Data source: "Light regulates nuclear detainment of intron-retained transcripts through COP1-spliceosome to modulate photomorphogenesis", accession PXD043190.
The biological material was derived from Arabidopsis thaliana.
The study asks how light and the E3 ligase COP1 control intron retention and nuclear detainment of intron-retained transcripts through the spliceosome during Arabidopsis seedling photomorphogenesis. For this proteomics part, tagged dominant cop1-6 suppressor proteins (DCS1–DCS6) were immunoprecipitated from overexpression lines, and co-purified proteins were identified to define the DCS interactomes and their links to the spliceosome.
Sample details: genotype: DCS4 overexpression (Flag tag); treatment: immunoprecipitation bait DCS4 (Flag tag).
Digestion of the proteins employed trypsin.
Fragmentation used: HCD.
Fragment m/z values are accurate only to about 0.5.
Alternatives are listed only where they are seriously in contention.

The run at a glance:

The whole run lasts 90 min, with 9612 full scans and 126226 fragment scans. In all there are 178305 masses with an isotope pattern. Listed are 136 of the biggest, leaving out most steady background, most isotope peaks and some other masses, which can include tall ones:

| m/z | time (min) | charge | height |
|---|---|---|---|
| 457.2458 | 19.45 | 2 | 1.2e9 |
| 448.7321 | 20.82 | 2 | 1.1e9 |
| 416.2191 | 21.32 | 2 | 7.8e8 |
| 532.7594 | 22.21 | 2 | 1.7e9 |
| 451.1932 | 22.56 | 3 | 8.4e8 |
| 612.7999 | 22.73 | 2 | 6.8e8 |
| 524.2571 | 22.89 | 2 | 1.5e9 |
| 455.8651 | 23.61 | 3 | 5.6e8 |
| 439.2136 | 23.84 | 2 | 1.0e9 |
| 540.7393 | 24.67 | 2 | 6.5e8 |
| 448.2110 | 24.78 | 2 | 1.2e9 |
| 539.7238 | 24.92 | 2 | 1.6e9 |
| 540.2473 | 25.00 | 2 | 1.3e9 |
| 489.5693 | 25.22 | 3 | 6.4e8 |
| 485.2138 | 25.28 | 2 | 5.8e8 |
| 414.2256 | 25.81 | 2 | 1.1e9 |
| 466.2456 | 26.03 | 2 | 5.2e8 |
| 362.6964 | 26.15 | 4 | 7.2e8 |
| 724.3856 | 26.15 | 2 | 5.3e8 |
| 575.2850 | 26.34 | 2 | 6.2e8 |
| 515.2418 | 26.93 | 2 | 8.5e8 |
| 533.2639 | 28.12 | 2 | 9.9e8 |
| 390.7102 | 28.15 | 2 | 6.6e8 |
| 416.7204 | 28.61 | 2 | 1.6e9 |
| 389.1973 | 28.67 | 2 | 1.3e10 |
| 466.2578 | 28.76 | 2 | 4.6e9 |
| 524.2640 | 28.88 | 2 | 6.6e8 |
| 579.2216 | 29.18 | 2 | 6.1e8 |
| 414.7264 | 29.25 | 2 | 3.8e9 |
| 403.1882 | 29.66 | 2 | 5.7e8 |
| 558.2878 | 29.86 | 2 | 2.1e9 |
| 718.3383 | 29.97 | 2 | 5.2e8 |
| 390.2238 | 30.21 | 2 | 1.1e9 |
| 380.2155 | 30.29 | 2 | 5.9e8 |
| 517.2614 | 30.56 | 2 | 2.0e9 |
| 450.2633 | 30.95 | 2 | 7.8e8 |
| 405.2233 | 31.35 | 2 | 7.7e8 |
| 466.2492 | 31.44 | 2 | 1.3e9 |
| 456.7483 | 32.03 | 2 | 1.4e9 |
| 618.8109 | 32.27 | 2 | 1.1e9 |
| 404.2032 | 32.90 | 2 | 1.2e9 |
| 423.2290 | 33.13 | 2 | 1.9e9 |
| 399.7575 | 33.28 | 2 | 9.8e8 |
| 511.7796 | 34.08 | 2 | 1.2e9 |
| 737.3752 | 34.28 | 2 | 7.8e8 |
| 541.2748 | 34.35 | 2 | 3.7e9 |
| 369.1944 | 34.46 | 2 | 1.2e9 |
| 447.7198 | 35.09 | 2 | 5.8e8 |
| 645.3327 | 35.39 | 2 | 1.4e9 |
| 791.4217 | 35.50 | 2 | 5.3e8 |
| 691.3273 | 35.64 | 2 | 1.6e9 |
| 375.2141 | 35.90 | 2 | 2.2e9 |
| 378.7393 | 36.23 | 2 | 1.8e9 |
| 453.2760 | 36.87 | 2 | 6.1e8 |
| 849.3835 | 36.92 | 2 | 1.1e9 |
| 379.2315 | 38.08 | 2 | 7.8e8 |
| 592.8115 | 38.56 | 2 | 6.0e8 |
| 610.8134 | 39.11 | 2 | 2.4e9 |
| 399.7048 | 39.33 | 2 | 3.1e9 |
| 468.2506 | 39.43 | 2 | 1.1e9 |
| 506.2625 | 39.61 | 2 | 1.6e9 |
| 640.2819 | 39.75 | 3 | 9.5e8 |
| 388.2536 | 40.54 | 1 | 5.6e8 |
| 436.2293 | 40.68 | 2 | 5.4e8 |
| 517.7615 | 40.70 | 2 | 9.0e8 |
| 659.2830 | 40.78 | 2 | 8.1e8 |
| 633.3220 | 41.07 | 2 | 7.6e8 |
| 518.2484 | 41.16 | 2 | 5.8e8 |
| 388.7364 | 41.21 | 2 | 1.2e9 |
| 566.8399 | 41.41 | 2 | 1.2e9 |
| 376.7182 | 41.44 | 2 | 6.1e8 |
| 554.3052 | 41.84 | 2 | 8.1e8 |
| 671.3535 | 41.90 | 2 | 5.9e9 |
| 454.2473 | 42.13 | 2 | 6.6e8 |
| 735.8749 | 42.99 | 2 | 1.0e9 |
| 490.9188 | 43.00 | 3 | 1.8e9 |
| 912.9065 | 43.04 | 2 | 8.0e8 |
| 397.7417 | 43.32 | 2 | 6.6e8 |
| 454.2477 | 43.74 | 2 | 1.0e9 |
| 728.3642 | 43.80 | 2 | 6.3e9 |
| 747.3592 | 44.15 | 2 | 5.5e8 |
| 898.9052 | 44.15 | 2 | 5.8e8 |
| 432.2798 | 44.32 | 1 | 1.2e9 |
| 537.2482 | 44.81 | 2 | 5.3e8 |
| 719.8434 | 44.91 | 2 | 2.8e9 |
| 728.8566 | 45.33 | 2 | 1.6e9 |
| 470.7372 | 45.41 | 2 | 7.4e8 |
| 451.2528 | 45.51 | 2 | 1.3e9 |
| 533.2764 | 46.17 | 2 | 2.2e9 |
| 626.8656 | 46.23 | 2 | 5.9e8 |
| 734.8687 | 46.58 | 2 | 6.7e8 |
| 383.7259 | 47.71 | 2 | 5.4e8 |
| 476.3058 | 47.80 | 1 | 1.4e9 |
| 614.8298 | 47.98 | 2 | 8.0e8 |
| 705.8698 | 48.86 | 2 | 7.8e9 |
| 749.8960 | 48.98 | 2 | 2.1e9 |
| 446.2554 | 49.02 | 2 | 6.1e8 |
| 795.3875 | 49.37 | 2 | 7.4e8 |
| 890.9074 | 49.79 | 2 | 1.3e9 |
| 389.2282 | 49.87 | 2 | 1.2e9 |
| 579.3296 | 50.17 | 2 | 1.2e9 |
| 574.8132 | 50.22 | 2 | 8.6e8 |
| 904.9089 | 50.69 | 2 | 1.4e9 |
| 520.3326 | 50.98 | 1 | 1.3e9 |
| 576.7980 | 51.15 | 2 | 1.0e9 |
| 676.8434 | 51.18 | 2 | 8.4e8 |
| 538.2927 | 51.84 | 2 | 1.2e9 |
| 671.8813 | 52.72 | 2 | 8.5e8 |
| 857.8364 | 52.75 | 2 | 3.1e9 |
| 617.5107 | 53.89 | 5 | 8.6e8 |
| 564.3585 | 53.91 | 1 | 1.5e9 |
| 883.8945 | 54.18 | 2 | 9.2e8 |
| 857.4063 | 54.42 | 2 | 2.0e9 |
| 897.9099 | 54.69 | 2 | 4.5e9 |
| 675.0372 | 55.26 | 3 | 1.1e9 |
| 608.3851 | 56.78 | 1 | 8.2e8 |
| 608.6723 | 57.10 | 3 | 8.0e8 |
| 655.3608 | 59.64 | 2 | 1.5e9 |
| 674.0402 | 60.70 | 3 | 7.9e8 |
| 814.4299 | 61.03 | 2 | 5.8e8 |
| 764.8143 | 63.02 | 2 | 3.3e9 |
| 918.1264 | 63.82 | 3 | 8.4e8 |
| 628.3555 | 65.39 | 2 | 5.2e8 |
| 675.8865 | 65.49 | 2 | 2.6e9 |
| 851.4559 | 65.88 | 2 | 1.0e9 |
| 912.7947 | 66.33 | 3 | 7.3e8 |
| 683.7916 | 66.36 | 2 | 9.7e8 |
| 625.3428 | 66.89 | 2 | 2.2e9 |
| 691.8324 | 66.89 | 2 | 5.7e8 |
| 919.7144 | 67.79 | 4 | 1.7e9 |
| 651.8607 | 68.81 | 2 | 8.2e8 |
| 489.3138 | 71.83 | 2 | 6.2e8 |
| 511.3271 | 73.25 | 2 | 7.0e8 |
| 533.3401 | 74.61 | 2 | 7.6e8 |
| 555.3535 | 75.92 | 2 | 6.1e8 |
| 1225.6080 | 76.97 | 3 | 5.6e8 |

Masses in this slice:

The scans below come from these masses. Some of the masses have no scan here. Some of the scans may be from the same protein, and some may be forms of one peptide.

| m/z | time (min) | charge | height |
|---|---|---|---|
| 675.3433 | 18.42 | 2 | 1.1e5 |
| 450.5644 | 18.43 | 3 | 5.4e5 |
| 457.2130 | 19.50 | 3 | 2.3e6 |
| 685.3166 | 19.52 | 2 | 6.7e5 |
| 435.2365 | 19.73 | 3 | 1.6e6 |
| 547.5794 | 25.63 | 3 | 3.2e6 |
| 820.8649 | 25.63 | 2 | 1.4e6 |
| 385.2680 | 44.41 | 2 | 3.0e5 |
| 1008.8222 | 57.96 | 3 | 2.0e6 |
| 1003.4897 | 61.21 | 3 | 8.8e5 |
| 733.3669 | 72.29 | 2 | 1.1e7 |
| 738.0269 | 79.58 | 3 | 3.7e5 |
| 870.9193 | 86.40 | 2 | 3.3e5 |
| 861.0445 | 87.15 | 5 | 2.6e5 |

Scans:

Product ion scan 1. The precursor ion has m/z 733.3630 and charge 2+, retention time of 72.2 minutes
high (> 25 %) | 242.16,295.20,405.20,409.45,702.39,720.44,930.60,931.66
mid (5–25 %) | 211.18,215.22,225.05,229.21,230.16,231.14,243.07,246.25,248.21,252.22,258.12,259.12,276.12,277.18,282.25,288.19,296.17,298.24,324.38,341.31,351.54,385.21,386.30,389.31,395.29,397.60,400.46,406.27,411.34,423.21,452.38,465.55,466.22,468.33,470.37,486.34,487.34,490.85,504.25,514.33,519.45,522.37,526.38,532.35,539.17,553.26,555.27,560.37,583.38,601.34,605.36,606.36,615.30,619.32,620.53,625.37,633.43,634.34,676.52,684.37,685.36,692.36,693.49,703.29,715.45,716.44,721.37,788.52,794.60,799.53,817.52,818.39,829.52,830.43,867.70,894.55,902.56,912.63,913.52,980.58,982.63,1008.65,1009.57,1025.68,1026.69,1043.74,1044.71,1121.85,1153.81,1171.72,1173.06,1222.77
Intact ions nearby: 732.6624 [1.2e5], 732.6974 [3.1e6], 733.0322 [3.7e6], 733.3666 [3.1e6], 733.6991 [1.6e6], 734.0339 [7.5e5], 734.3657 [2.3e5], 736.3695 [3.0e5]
Match: TPTADFSPILQFE, probability 99%
Peak identities: 295.20 (y2) | 423.21 (y3) | 980.58 (y8) | 486.34 (b5) | 633.43 (b6) | 720.44 (b7) | 817.52 (b8) | 930.60 (b9) | 1043.74 (b10) | 1171.72 (b11) | 519.45 (y4-NH3) | 282.25 (b3-H2O) | 468.33 (b5-H2O) | 615.30 (b6-H2O) | 702.39 (b7-H2O) | 799.53 (b8-H2O) | 912.63 (b9-H2O) | 1025.68 (b10-H2O) | 605.36 (a6) | 902.56 (a9) | 487.34 (b5+i) | 634.34 (b6+i) | 703.29 (b7-H2O+i) | 721.37 (b7+i) | 913.52 (b9-H2O+i) | 931.66 (b9+i) | 1026.69 (b10-H2O+i) | 1044.71 (b10+i)

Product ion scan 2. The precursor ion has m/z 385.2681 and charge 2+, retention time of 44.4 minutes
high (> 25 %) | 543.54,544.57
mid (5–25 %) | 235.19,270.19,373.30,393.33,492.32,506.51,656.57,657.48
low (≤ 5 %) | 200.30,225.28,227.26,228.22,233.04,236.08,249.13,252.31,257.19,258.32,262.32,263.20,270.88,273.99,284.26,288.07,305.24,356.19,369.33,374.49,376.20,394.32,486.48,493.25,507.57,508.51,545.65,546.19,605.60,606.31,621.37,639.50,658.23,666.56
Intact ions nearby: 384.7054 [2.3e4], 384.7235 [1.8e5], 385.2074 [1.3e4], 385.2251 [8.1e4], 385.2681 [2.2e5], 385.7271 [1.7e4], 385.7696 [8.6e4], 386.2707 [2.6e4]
Match: IIGIVVR, probability 95%
Peak identities: 373.30 (y3) | 486.48 (y4) | 543.54 (y5) | 656.57 (y6) | 227.26 (b2) | 284.26 (b3) | 257.19 (y2-NH3) | 369.33 (a4) | 374.49 (y3+i) | 544.57 (y5+i) | 657.48 (y6+i)

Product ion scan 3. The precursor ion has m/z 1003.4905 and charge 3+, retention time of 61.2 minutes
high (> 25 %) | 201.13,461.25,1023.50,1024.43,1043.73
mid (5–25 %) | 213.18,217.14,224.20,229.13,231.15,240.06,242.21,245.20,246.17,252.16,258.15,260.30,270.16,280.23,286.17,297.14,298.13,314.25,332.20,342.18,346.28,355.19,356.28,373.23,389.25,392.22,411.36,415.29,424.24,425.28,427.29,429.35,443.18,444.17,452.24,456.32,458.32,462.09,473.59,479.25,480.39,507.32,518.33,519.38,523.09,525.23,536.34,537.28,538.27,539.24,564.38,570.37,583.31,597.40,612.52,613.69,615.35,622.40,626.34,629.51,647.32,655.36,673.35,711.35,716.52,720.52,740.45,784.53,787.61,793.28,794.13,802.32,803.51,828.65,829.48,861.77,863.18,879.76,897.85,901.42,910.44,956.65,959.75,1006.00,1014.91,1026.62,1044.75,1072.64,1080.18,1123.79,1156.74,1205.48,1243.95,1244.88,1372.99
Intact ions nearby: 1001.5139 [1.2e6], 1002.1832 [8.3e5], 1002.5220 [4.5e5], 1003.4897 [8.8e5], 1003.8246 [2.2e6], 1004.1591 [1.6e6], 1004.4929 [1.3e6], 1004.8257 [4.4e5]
Match: EVSGPMYSLPFSEPDESISQSERPVLK, probability 99%
Peak identities: 260.30 (y2) | 456.32 (y4) | 612.52 (y5) | 828.65 (y7) | 956.65 (y8) | 1043.73 (y9) | 1156.74 (y10) | 1243.95 (y11) | 1372.99 (y12) | 793.28 (y14^2) | 901.42 (y16^2) | 1023.50 (y18^2) | 373.23 (b4) | 583.31 (b6-H2O) | 201.13 (a2) | 229.13 (b2 or y4^2) | 829.48 (y7+i) | 1044.75 (y9+i) | 1244.88 (y11+i)

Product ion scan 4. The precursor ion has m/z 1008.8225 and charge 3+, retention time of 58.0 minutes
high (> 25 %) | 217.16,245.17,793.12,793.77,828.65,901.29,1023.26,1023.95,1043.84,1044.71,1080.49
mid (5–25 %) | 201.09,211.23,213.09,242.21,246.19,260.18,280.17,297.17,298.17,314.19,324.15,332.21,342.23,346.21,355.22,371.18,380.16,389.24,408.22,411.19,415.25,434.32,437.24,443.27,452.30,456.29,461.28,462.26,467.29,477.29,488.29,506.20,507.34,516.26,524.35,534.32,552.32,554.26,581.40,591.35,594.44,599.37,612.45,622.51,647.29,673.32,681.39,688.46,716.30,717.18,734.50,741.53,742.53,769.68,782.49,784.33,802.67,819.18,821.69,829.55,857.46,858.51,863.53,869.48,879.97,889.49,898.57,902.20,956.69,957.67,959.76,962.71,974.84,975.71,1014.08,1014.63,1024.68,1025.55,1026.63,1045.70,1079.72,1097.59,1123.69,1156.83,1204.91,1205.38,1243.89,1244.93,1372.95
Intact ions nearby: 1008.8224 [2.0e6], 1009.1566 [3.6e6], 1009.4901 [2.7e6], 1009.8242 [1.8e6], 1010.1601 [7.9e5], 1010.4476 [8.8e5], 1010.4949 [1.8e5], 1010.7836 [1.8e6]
Against scan 3, the neutral mass is about 16.00 Da heavier. Recurring here: that scan's y8, y9, y10, y11, y12, y14^2, y16^2 and y18^2.
Match: EVSGPM(ox)YSLPFSEPDESISQSERPVLK, probability 99%
Peak identities: 260.18 (y2) | 456.29 (y4) | 612.45 (y5) | 741.53 (y6) | 828.65 (y7) | 956.69 (y8) | 1043.84 (y9) | 1156.83 (y10) | 1243.89 (y11) | 622.51 (y11^2) | 1372.95 (y12) | 793.12 (y14^2) | 901.29 (y16^2) | 974.84 (y17^2) | 1023.26 (y18^2) | 1079.72 (y19^2) | 1204.91 (y21^2) | 769.68 (b14^2) | 211.23 (b2-H2O) | 355.22 (b4-H2O) | 452.30 (b5-H2O) | 599.37 (b6-H2O) | 829.55 (y7+i) | 1044.71 (y9+i) | 1244.93 (y11+i)

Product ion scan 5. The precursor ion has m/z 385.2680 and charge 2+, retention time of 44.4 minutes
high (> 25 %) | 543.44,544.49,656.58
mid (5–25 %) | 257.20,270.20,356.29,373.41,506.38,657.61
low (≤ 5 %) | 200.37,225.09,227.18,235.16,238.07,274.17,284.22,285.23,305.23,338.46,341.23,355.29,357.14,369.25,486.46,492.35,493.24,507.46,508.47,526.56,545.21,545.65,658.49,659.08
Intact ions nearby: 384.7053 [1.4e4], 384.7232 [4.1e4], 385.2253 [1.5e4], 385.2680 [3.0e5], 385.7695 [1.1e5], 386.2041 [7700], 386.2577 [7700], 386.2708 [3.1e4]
The same precursor as scan 2 and at about the same time. The peaks in common include that scan's b2, b3, y3, y5 and y6.
Match: IIGIVVR, probability 99%
Peak identities: 274.17 (y2) | 373.41 (y3) | 543.44 (y5) | 656.58 (y6) | 227.18 (b2) | 284.22 (b3) | 257.20 (y2-NH3) | 356.29 (y3-NH3) | 357.14 (y3-NH3+i) | 544.49 (y5+i) | 657.61 (y6+i)

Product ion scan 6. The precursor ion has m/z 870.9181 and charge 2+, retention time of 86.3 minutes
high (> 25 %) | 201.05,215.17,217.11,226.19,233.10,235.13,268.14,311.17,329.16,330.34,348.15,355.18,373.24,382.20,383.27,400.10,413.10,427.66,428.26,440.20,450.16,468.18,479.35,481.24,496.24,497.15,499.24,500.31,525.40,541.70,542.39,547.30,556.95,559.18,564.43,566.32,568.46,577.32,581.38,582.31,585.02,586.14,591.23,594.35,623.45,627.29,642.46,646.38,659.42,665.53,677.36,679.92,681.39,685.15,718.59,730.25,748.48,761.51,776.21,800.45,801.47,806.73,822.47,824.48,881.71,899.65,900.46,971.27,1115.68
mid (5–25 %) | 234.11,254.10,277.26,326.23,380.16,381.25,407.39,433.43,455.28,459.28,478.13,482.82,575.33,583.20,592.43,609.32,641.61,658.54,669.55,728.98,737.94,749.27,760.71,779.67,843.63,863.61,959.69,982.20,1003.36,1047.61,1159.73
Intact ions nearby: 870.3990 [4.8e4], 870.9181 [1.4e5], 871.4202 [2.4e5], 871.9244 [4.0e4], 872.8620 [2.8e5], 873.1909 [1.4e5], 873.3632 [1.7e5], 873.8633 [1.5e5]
Match: EAQAVADDVFSLFISE, probability 99%
Peak identities: 235.13 (y2) | 348.15 (y3) | 201.05 (b2) | 329.16 (b3) | 400.10 (b4) | 499.24 (b5) | 800.45 (b8) | 677.36 (y6-H2O) | 824.48 (y7-H2O) | 311.17 (b3-H2O) | 382.20 (b4-H2O) | 481.24 (b5-H2O)

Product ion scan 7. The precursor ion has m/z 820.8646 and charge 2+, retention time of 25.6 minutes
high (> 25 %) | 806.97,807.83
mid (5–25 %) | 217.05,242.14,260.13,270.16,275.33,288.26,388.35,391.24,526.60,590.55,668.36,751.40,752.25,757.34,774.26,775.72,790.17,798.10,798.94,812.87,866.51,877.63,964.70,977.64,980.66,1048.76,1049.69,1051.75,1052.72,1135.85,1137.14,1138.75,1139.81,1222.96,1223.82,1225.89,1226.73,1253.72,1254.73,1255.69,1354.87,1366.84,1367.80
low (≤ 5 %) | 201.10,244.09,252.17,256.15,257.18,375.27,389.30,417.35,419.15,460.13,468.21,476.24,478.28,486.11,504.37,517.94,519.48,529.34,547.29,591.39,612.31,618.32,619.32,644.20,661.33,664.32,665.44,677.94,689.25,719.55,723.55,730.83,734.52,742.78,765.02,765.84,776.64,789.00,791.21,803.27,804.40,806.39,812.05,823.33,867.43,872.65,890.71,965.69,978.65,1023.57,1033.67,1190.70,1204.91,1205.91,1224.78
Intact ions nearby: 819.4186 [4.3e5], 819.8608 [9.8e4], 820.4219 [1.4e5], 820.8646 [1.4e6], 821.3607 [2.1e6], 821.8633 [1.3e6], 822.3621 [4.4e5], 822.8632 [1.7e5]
Match: M(ox)S(-h2o)AMSSASDNASDLKK, probability 85%
Peak identities: 275.33 (y2) | 388.35 (y3) | 590.55 (y5) | 775.72 (y7) | 890.71 (y8) | 977.64 (y9) | 1048.76 (y10) | 1135.85 (y11) | 1222.96 (y12) | 288.26 (b3) | 751.40 (b8) | 866.51 (b9) | 980.66 (b10) | 1051.75 (b11) | 1138.75 (b12) | 1253.72 (b13) | 1366.84 (b14) | 872.65 (y8-H2O) | 1204.91 (y12-H2O) | 1205.91 (y12-NH3) | 270.16 (b3-H2O) | 1033.67 (b11-H2O) | 391.24 (a4) | 591.39 (y5+i) | 776.64 (y7+i) | 867.43 (b9+i) | 978.65 (y9+i) | 1052.72 (b11+i) | 1139.81 (b12+i) | 1223.82 (y12+i) | 1254.73 (b13+i) | 1367.80 (b14+i)

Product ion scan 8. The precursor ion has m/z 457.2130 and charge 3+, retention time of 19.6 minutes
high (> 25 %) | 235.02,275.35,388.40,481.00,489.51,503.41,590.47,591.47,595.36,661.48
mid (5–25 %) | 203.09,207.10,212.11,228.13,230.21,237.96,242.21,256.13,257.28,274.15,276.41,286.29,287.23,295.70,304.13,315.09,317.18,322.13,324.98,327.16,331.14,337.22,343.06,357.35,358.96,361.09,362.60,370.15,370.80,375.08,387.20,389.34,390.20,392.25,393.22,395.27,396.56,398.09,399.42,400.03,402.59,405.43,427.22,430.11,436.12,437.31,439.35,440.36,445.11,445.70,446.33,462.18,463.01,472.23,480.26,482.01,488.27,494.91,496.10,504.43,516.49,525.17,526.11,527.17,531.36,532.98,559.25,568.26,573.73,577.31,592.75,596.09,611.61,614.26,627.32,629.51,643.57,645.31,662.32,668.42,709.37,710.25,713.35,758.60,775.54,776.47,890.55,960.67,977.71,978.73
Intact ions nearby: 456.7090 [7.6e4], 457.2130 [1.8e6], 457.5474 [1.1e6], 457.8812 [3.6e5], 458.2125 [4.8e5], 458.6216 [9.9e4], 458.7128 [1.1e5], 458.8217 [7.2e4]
Compared with scan 7, this peptide measures about 271.10 Da lighter. Shared peaks include that scan's y2, y3, y5, y7 and y8. Moved by the same mass: scan 7's b8 to 480.26 (b5 here), b9 to 595.36 (b6 here), b10 to 709.37 (b7 here).
Match: M(ox)SSASDNASDLKK, probability 99%
Peak identities: 275.35 (y2) | 388.40 (y3) | 503.41 (y4) | 590.47 (y5) | 661.48 (y6) | 775.54 (y7) | 890.55 (y8) | 489.51 (y9^2) | 525.17 (y10^2) | 322.13 (b3) | 393.22 (b4) | 480.26 (b5) | 595.36 (b6) | 709.37 (b7) | 389.34 (y3+i) | 504.43 (y4+i) | 591.47 (y5+i) | 662.32 (y6+i) | 710.25 (b7+i)

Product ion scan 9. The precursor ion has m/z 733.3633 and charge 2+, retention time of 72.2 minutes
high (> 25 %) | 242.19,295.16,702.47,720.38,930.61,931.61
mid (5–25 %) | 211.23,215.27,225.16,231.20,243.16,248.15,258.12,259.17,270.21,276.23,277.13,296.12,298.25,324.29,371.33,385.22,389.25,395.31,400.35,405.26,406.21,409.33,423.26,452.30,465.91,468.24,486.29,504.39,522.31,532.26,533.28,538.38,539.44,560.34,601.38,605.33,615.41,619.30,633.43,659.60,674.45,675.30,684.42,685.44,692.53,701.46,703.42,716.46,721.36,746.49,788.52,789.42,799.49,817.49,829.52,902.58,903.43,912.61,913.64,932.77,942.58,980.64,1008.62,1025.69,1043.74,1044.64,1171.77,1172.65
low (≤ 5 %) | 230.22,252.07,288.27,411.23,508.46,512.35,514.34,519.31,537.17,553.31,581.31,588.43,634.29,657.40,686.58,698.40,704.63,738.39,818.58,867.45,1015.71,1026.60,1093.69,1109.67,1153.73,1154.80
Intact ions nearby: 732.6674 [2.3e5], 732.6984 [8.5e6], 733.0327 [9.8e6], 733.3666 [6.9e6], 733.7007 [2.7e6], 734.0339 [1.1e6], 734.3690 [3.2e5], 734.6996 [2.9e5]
The same precursor as scan 1 and at about the same time. The peaks in common include that scan's b7, b8, b9, b10, b11, y2, y3 and y8.
Match: TPTADFSPILQFE, probability 99%
Peak identities: 295.16 (y2) | 423.26 (y3) | 746.49 (y6) | 980.64 (y8) | 371.33 (b4) | 486.29 (b5) | 633.43 (b6) | 720.38 (b7) | 817.49 (b8) | 930.61 (b9) | 1043.74 (b10) | 1171.77 (b11) | 277.13 (y2-H2O) | 405.26 (y3-H2O) | 519.31 (y4-NH3) | 468.24 (b5-H2O) | 615.41 (b6-H2O) | 702.47 (b7-H2O) | 799.49 (b8-H2O) | 912.61 (b9-H2O) | 1025.69 (b10-H2O) | 1153.73 (b11-H2O) | 902.58 (a9) | 634.29 (b6+i) | 703.42 (b7-H2O+i) | 721.36 (b7+i) | 818.58 (b8+i) | 913.64 (b9-H2O+i) | 931.61 (b9+i) | 1026.60 (b10-H2O+i) | 1044.64 (b10+i) | 1172.65 (b11+i)

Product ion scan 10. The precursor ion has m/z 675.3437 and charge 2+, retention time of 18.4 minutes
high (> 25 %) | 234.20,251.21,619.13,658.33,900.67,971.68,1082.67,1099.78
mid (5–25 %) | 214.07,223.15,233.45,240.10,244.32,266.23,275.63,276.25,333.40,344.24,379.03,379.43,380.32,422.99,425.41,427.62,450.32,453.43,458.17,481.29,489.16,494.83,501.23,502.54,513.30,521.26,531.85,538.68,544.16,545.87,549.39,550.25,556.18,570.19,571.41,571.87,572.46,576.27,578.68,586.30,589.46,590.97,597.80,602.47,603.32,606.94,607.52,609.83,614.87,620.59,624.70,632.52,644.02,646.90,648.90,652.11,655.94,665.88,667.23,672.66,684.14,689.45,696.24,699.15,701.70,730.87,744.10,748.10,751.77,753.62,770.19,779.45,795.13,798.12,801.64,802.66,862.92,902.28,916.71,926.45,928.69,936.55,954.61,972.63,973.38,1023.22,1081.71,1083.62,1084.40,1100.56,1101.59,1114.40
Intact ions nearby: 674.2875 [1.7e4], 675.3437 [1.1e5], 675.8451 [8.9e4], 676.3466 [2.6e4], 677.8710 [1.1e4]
Match: LHQAVTEHTGEK, probability 99%
Peak identities: 276.25 (y2) | 333.40 (y3) | 801.64 (y7) | 900.67 (y8) | 971.68 (y9) | 1099.78 (y10) | 619.13 (y11^2) | 251.21 (b2) | 379.43 (b3) | 450.32 (b4) | 549.39 (b5) | 779.45 (b7) | 916.71 (b8) | 954.61 (y9-NH3) | 1081.71 (y10-H2O) | 1082.67 (y10-NH3) | 233.45 (b2-H2O) | 632.52 (b6-H2O) | 223.15 (a2) | 972.63 (y9+i) | 1083.62 (y10-NH3+i)

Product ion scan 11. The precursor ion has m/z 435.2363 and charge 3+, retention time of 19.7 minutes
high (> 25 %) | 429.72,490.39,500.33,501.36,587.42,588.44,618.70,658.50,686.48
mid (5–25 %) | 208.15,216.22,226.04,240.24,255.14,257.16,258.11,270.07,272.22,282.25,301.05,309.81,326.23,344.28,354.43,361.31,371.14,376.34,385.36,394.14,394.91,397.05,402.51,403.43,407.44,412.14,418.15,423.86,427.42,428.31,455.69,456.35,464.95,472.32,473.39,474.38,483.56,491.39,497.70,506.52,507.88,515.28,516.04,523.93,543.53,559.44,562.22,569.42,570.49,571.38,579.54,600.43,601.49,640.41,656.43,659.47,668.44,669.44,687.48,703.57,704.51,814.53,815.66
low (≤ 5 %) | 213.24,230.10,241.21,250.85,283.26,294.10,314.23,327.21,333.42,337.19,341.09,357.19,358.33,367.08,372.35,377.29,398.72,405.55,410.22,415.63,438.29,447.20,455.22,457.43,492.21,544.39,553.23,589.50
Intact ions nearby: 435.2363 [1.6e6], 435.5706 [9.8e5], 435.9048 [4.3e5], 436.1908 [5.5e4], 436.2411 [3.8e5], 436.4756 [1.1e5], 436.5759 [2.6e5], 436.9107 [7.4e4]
Match: DRIDSVKNTQK, probability 99%
Peak identities: 376.34 (y3) | 490.39 (y4) | 309.81 (y5^2) | 272.22 (b2) | 385.36 (b3) | 500.33 (b4) | 587.42 (b5) | 686.48 (b6) | 814.53 (b7) | 464.95 (b8^2) | 473.39 (y4-NH3) | 601.49 (y5-NH3) | 569.42 (b5-H2O) | 506.52 (b9-H2O^2) | 472.32 (y4-H2O or a4) | 429.72 (precursor-H2O^3) | 474.38 (y4-NH3+i) | 491.39 (y4+i) | 570.49 (b5-H2O+i) | 588.44 (b5+i) | 687.48 (b6+i) | 815.66 (b7+i)

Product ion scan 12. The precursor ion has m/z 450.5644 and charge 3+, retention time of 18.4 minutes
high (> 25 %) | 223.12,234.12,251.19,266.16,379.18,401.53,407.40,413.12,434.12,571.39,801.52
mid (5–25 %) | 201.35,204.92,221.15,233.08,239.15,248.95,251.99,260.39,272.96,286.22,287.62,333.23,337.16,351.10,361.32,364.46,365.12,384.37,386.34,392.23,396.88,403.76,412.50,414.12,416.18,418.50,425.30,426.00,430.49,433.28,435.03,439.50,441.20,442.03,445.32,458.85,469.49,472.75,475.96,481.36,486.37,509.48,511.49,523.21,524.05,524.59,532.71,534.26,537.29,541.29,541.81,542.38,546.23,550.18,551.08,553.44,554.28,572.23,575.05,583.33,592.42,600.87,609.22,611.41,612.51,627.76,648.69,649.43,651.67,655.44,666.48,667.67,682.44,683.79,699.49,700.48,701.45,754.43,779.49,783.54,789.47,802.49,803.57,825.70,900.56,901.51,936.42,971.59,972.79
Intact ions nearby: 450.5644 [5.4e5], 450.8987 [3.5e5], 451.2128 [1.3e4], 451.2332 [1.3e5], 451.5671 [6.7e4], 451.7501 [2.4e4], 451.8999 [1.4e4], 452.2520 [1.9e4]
The same neutral mass as scan 10, at another charge and at about the same time. The peaks in common include scan 10's b2, b3, b7, y3, y7, y8 and y9.
Match: LHQAVTEHTGEK, probability 99%
Peak identities: 333.23 (y3) | 434.12 (y4) | 571.39 (y5) | 700.48 (y6) | 801.52 (y7) | 401.53 (y7^2) | 900.56 (y8) | 971.59 (y9) | 486.37 (y9^2) | 413.12 (y11^3) | 251.19 (b2) | 379.18 (b3) | 779.49 (b7) | 458.85 (b8^2) | 509.48 (b9^2) | 433.28 (b4-NH3) | 435.03 (y4+i) | 572.23 (y5+i) | 802.49 (y7+i)

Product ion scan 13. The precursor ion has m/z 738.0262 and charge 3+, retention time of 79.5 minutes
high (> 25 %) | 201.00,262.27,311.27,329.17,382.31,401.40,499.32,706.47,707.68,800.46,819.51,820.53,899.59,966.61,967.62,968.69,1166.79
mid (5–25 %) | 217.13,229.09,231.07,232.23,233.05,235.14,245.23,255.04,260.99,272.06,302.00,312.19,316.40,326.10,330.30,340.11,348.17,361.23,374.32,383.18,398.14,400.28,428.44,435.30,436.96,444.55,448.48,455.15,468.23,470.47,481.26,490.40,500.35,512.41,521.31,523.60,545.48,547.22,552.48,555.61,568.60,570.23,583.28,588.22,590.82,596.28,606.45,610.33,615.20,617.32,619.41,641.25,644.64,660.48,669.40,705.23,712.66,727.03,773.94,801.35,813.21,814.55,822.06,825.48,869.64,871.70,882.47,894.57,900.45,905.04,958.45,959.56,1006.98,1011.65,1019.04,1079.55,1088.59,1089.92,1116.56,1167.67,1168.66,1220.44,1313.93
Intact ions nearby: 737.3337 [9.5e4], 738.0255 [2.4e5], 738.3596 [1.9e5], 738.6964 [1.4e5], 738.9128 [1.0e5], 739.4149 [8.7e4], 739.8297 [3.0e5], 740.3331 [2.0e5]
Relative to scan 6, the neutral mass is about 471.24 Da heavier. Shared peaks include scan 6's b3, b4, b5 and b8. Shifted by that mass: scan 6's y2 to 706.47 (y6 here), y3 to 819.51 (y7 here).
Match: EAQAVADDVFSLFISEEVDK, probability 99%
Peak identities: 262.27 (y2) | 361.23 (y3) | 490.40 (y4) | 619.41 (y5) | 706.47 (y6) | 819.51 (y7) | 966.61 (y8) | 1166.79 (y10) | 822.06 (y14^2) | 329.17 (b3) | 400.28 (b4) | 499.32 (b5) | 800.46 (b8) | 899.59 (b9) | 245.23 (y2-NH3) | 311.27 (b3-H2O) | 382.31 (b4-H2O) | 882.47 (b9-NH3) | 383.18 (b4-H2O+i) | 801.35 (b8+i) | 900.45 (b9+i) | 967.62 (y8+i) | 1167.67 (y10+i)

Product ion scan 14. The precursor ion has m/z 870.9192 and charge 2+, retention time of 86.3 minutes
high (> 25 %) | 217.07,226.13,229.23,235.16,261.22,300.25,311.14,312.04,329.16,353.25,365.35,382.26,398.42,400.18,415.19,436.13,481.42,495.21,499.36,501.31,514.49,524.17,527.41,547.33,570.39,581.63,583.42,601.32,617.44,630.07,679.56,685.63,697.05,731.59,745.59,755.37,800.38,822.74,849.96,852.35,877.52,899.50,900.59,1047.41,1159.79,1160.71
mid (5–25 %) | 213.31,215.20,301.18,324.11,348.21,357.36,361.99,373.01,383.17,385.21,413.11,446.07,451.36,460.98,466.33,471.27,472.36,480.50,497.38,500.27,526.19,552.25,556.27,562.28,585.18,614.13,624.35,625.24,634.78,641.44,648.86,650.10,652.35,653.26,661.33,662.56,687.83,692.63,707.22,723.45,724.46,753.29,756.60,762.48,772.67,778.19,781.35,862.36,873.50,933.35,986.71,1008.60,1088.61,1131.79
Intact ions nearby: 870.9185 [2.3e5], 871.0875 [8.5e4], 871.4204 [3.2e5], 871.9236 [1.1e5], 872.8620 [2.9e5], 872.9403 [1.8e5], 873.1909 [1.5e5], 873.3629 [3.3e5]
Same precursor as scan 6 and at about the same time. Shared peaks include scan 6's b3, b4, b5, b8, y2 and y3.
Match: EAQAVADDVFSLFISE, probability 99%
Peak identities: 235.16 (y2) | 348.21 (y3) | 495.21 (y4) | 329.16 (b3) | 400.18 (b4) | 499.36 (b5) | 570.39 (b6) | 800.38 (b8) | 899.50 (b9) | 311.14 (b3-H2O) | 382.26 (b4-H2O) | 552.25 (b6-H2O) | 471.27 (a5)

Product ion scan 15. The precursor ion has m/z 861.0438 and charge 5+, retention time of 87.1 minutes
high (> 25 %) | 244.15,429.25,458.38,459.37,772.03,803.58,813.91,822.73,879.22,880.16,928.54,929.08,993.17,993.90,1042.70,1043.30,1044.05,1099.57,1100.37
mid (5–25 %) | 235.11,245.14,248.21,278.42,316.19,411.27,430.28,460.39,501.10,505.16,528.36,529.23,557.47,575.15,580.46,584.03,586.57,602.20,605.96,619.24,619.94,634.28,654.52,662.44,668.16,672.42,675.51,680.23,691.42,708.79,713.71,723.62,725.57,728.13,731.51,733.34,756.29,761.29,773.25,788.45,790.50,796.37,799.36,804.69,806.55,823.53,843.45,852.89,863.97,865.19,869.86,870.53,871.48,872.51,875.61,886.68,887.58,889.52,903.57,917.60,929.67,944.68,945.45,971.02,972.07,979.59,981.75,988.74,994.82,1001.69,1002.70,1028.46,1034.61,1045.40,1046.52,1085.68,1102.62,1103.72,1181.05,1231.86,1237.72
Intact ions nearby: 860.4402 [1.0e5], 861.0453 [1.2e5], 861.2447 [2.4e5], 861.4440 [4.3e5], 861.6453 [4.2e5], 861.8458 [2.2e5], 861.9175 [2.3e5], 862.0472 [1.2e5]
Match: RAQEAVVN(deam)GRPFSETLVEVLYNINEQLQTDDVDVPLTK, probability 85%
Peak identities: 248.21 (y2) | 458.38 (y4) | 557.47 (y5) | 672.42 (y6) | 886.68 (y8) | 1001.69 (y9) | 1102.62 (y10) | 772.03 (b14^2) | 822.73 (b15^2) | 879.22 (b16^2) | 928.54 (b17^2) | 993.17 (b18^2) | 1042.70 (b19^2) | 1099.57 (b20^2) | 1237.72 (b22^2)

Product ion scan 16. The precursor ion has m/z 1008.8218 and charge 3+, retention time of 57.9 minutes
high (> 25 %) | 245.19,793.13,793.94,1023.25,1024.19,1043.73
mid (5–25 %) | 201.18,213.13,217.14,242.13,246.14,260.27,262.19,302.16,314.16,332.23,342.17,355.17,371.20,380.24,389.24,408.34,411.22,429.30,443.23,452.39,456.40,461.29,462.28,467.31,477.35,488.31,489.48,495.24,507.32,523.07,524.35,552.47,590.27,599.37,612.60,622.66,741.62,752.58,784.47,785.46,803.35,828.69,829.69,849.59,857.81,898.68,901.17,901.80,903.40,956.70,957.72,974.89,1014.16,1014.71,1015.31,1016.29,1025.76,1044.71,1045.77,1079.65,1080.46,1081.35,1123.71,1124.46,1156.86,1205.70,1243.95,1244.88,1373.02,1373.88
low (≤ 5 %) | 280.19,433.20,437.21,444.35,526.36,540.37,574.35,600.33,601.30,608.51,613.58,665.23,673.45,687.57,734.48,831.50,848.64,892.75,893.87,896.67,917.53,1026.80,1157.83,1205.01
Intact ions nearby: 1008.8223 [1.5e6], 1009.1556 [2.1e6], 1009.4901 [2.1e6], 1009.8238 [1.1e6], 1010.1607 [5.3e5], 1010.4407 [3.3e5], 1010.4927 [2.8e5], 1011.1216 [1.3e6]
Same precursor as scan 4 and at about the same time. The peaks in common include that scan's y11, y11^2, y12, y14^2, y16^2, y17^2, y18^2 and y19^2.
Match: EVSGPM(ox)YSLPFSEPDESISQSERPVLK, probability 99%
Peak identities: 260.27 (y2) | 456.40 (y4) | 612.60 (y5) | 741.62 (y6) | 828.69 (y7) | 956.70 (y8) | 1043.73 (y9) | 1156.86 (y10) | 1243.95 (y11) | 622.66 (y11^2) | 1373.02 (y12) | 793.13 (y14^2) | 901.17 (y16^2) | 974.89 (y17^2) | 1023.25 (y18^2) | 1079.65 (y19^2) | 1025.76 (y9-H2O) | 452.39 (b5-H2O) | 599.37 (b6-H2O) | 201.18 (a2) | 600.33 (b6-H2O+i) | 613.58 (y5+i) | 829.69 (y7+i) | 957.72 (y8+i) | 1044.71 (y9+i) | 1157.83 (y10+i) | 1244.88 (y11+i) | 1373.88 (y12+i)

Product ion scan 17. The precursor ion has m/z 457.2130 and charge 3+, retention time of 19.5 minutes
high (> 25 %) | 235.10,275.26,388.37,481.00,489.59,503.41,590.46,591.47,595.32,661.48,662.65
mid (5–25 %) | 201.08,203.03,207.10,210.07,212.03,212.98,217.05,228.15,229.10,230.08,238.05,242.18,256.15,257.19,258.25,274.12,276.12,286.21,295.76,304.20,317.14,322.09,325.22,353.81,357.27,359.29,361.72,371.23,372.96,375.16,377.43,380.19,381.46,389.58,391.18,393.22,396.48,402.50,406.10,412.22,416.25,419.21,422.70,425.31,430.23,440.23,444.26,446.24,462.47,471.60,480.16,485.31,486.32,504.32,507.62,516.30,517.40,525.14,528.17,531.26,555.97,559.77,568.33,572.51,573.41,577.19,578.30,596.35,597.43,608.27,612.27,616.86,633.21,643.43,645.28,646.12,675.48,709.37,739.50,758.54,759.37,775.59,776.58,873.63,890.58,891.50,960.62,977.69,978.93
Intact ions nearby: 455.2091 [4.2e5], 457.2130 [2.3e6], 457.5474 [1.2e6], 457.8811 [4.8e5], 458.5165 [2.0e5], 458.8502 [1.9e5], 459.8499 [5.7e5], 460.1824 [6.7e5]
Same precursor as scan 8 and at about the same time. The peaks in common include that scan's y3, y4, y5, y6, y7, y8, y9^2 and y10^2.
Match: M(ox)SSASDNASDLKK, probability 99%
Peak identities: 275.26 (y2) | 388.37 (y3) | 503.41 (y4) | 590.46 (y5) | 661.48 (y6) | 775.59 (y7) | 890.58 (y8) | 489.59 (y9^2) | 525.14 (y10^2) | 568.33 (y11^2) | 235.10 (b2) | 393.22 (b4) | 595.32 (b6) | 709.37 (b7) | 572.51 (y5-H2O) | 573.41 (y5-NH3) | 643.43 (y6-H2O) | 304.20 (b3-H2O) | 504.32 (y4+i) | 591.47 (y5+i) | 596.35 (b6+i) | 662.65 (y6+i) | 776.58 (y7+i) | 891.50 (y8+i)

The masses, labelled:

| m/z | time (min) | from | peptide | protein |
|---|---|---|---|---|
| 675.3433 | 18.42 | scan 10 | LHQAVTEHTGEK | hypothetical protein (A0A7G2FD53) |
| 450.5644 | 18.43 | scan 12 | LHQAVTEHTGEK | hypothetical protein (A0A7G2FD53) |
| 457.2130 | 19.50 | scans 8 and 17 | M(ox)SSASDNASDLKK | ATPC1 |
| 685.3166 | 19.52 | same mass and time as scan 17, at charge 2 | M(ox)SSASDNASDLKK | ATPC1 |
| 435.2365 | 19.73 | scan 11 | DRIDSVKNTQK | ATPC1 |
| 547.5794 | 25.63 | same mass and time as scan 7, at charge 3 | M(ox)S(-h2o)AMSSASDNASDLKK | ATPC1 |
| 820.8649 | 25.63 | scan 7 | M(ox)S(-h2o)AMSSASDNASDLKK | ATPC1 |
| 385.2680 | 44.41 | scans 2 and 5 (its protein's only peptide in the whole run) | IIGIVVR | Serine/threonine-protein kinase RIO2 (A0A7G2EQ83) (rests on one peptide) |
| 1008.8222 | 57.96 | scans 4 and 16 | EVSGPM(ox)YSLPFSEPDESISQSERPVLK | hypothetical protein (A0A7G2FD53) |
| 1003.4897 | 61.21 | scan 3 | EVSGPMYSLPFSEPDESISQSERPVLK | hypothetical protein (A0A7G2FD53) |
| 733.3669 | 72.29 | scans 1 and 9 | TPTADFSPILQFE | ATPC1 |
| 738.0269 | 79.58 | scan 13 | EAQAVADDVFSLFISEEVDK | ATPC1 |
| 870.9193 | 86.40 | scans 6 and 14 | EAQAVADDVFSLFISE | ATPC1 |
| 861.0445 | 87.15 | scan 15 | RAQEAVVN(deam)GRPFSETLVEVLYNINEQLQTDDVDVPLTK | ATPC1 |

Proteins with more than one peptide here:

- Scans 1, 6, 7, 8, 9, 11, 13, 14, 15 and 17: 7 peptides of ATP synthase gamma chain 1, chloroplastic (ATPC1, Q01908). These scans cover residues 58-68, 83-120, 199-218, 282-294 and 329-344 of its 373 residues.
- Scans 3, 4, 10, 12 and 16: 2 peptides of hypothetical protein (AT9943_LOCUS18608, A0A7G2FD53). These scans cover residues 664-690 and 792-803 of its 1271 residues.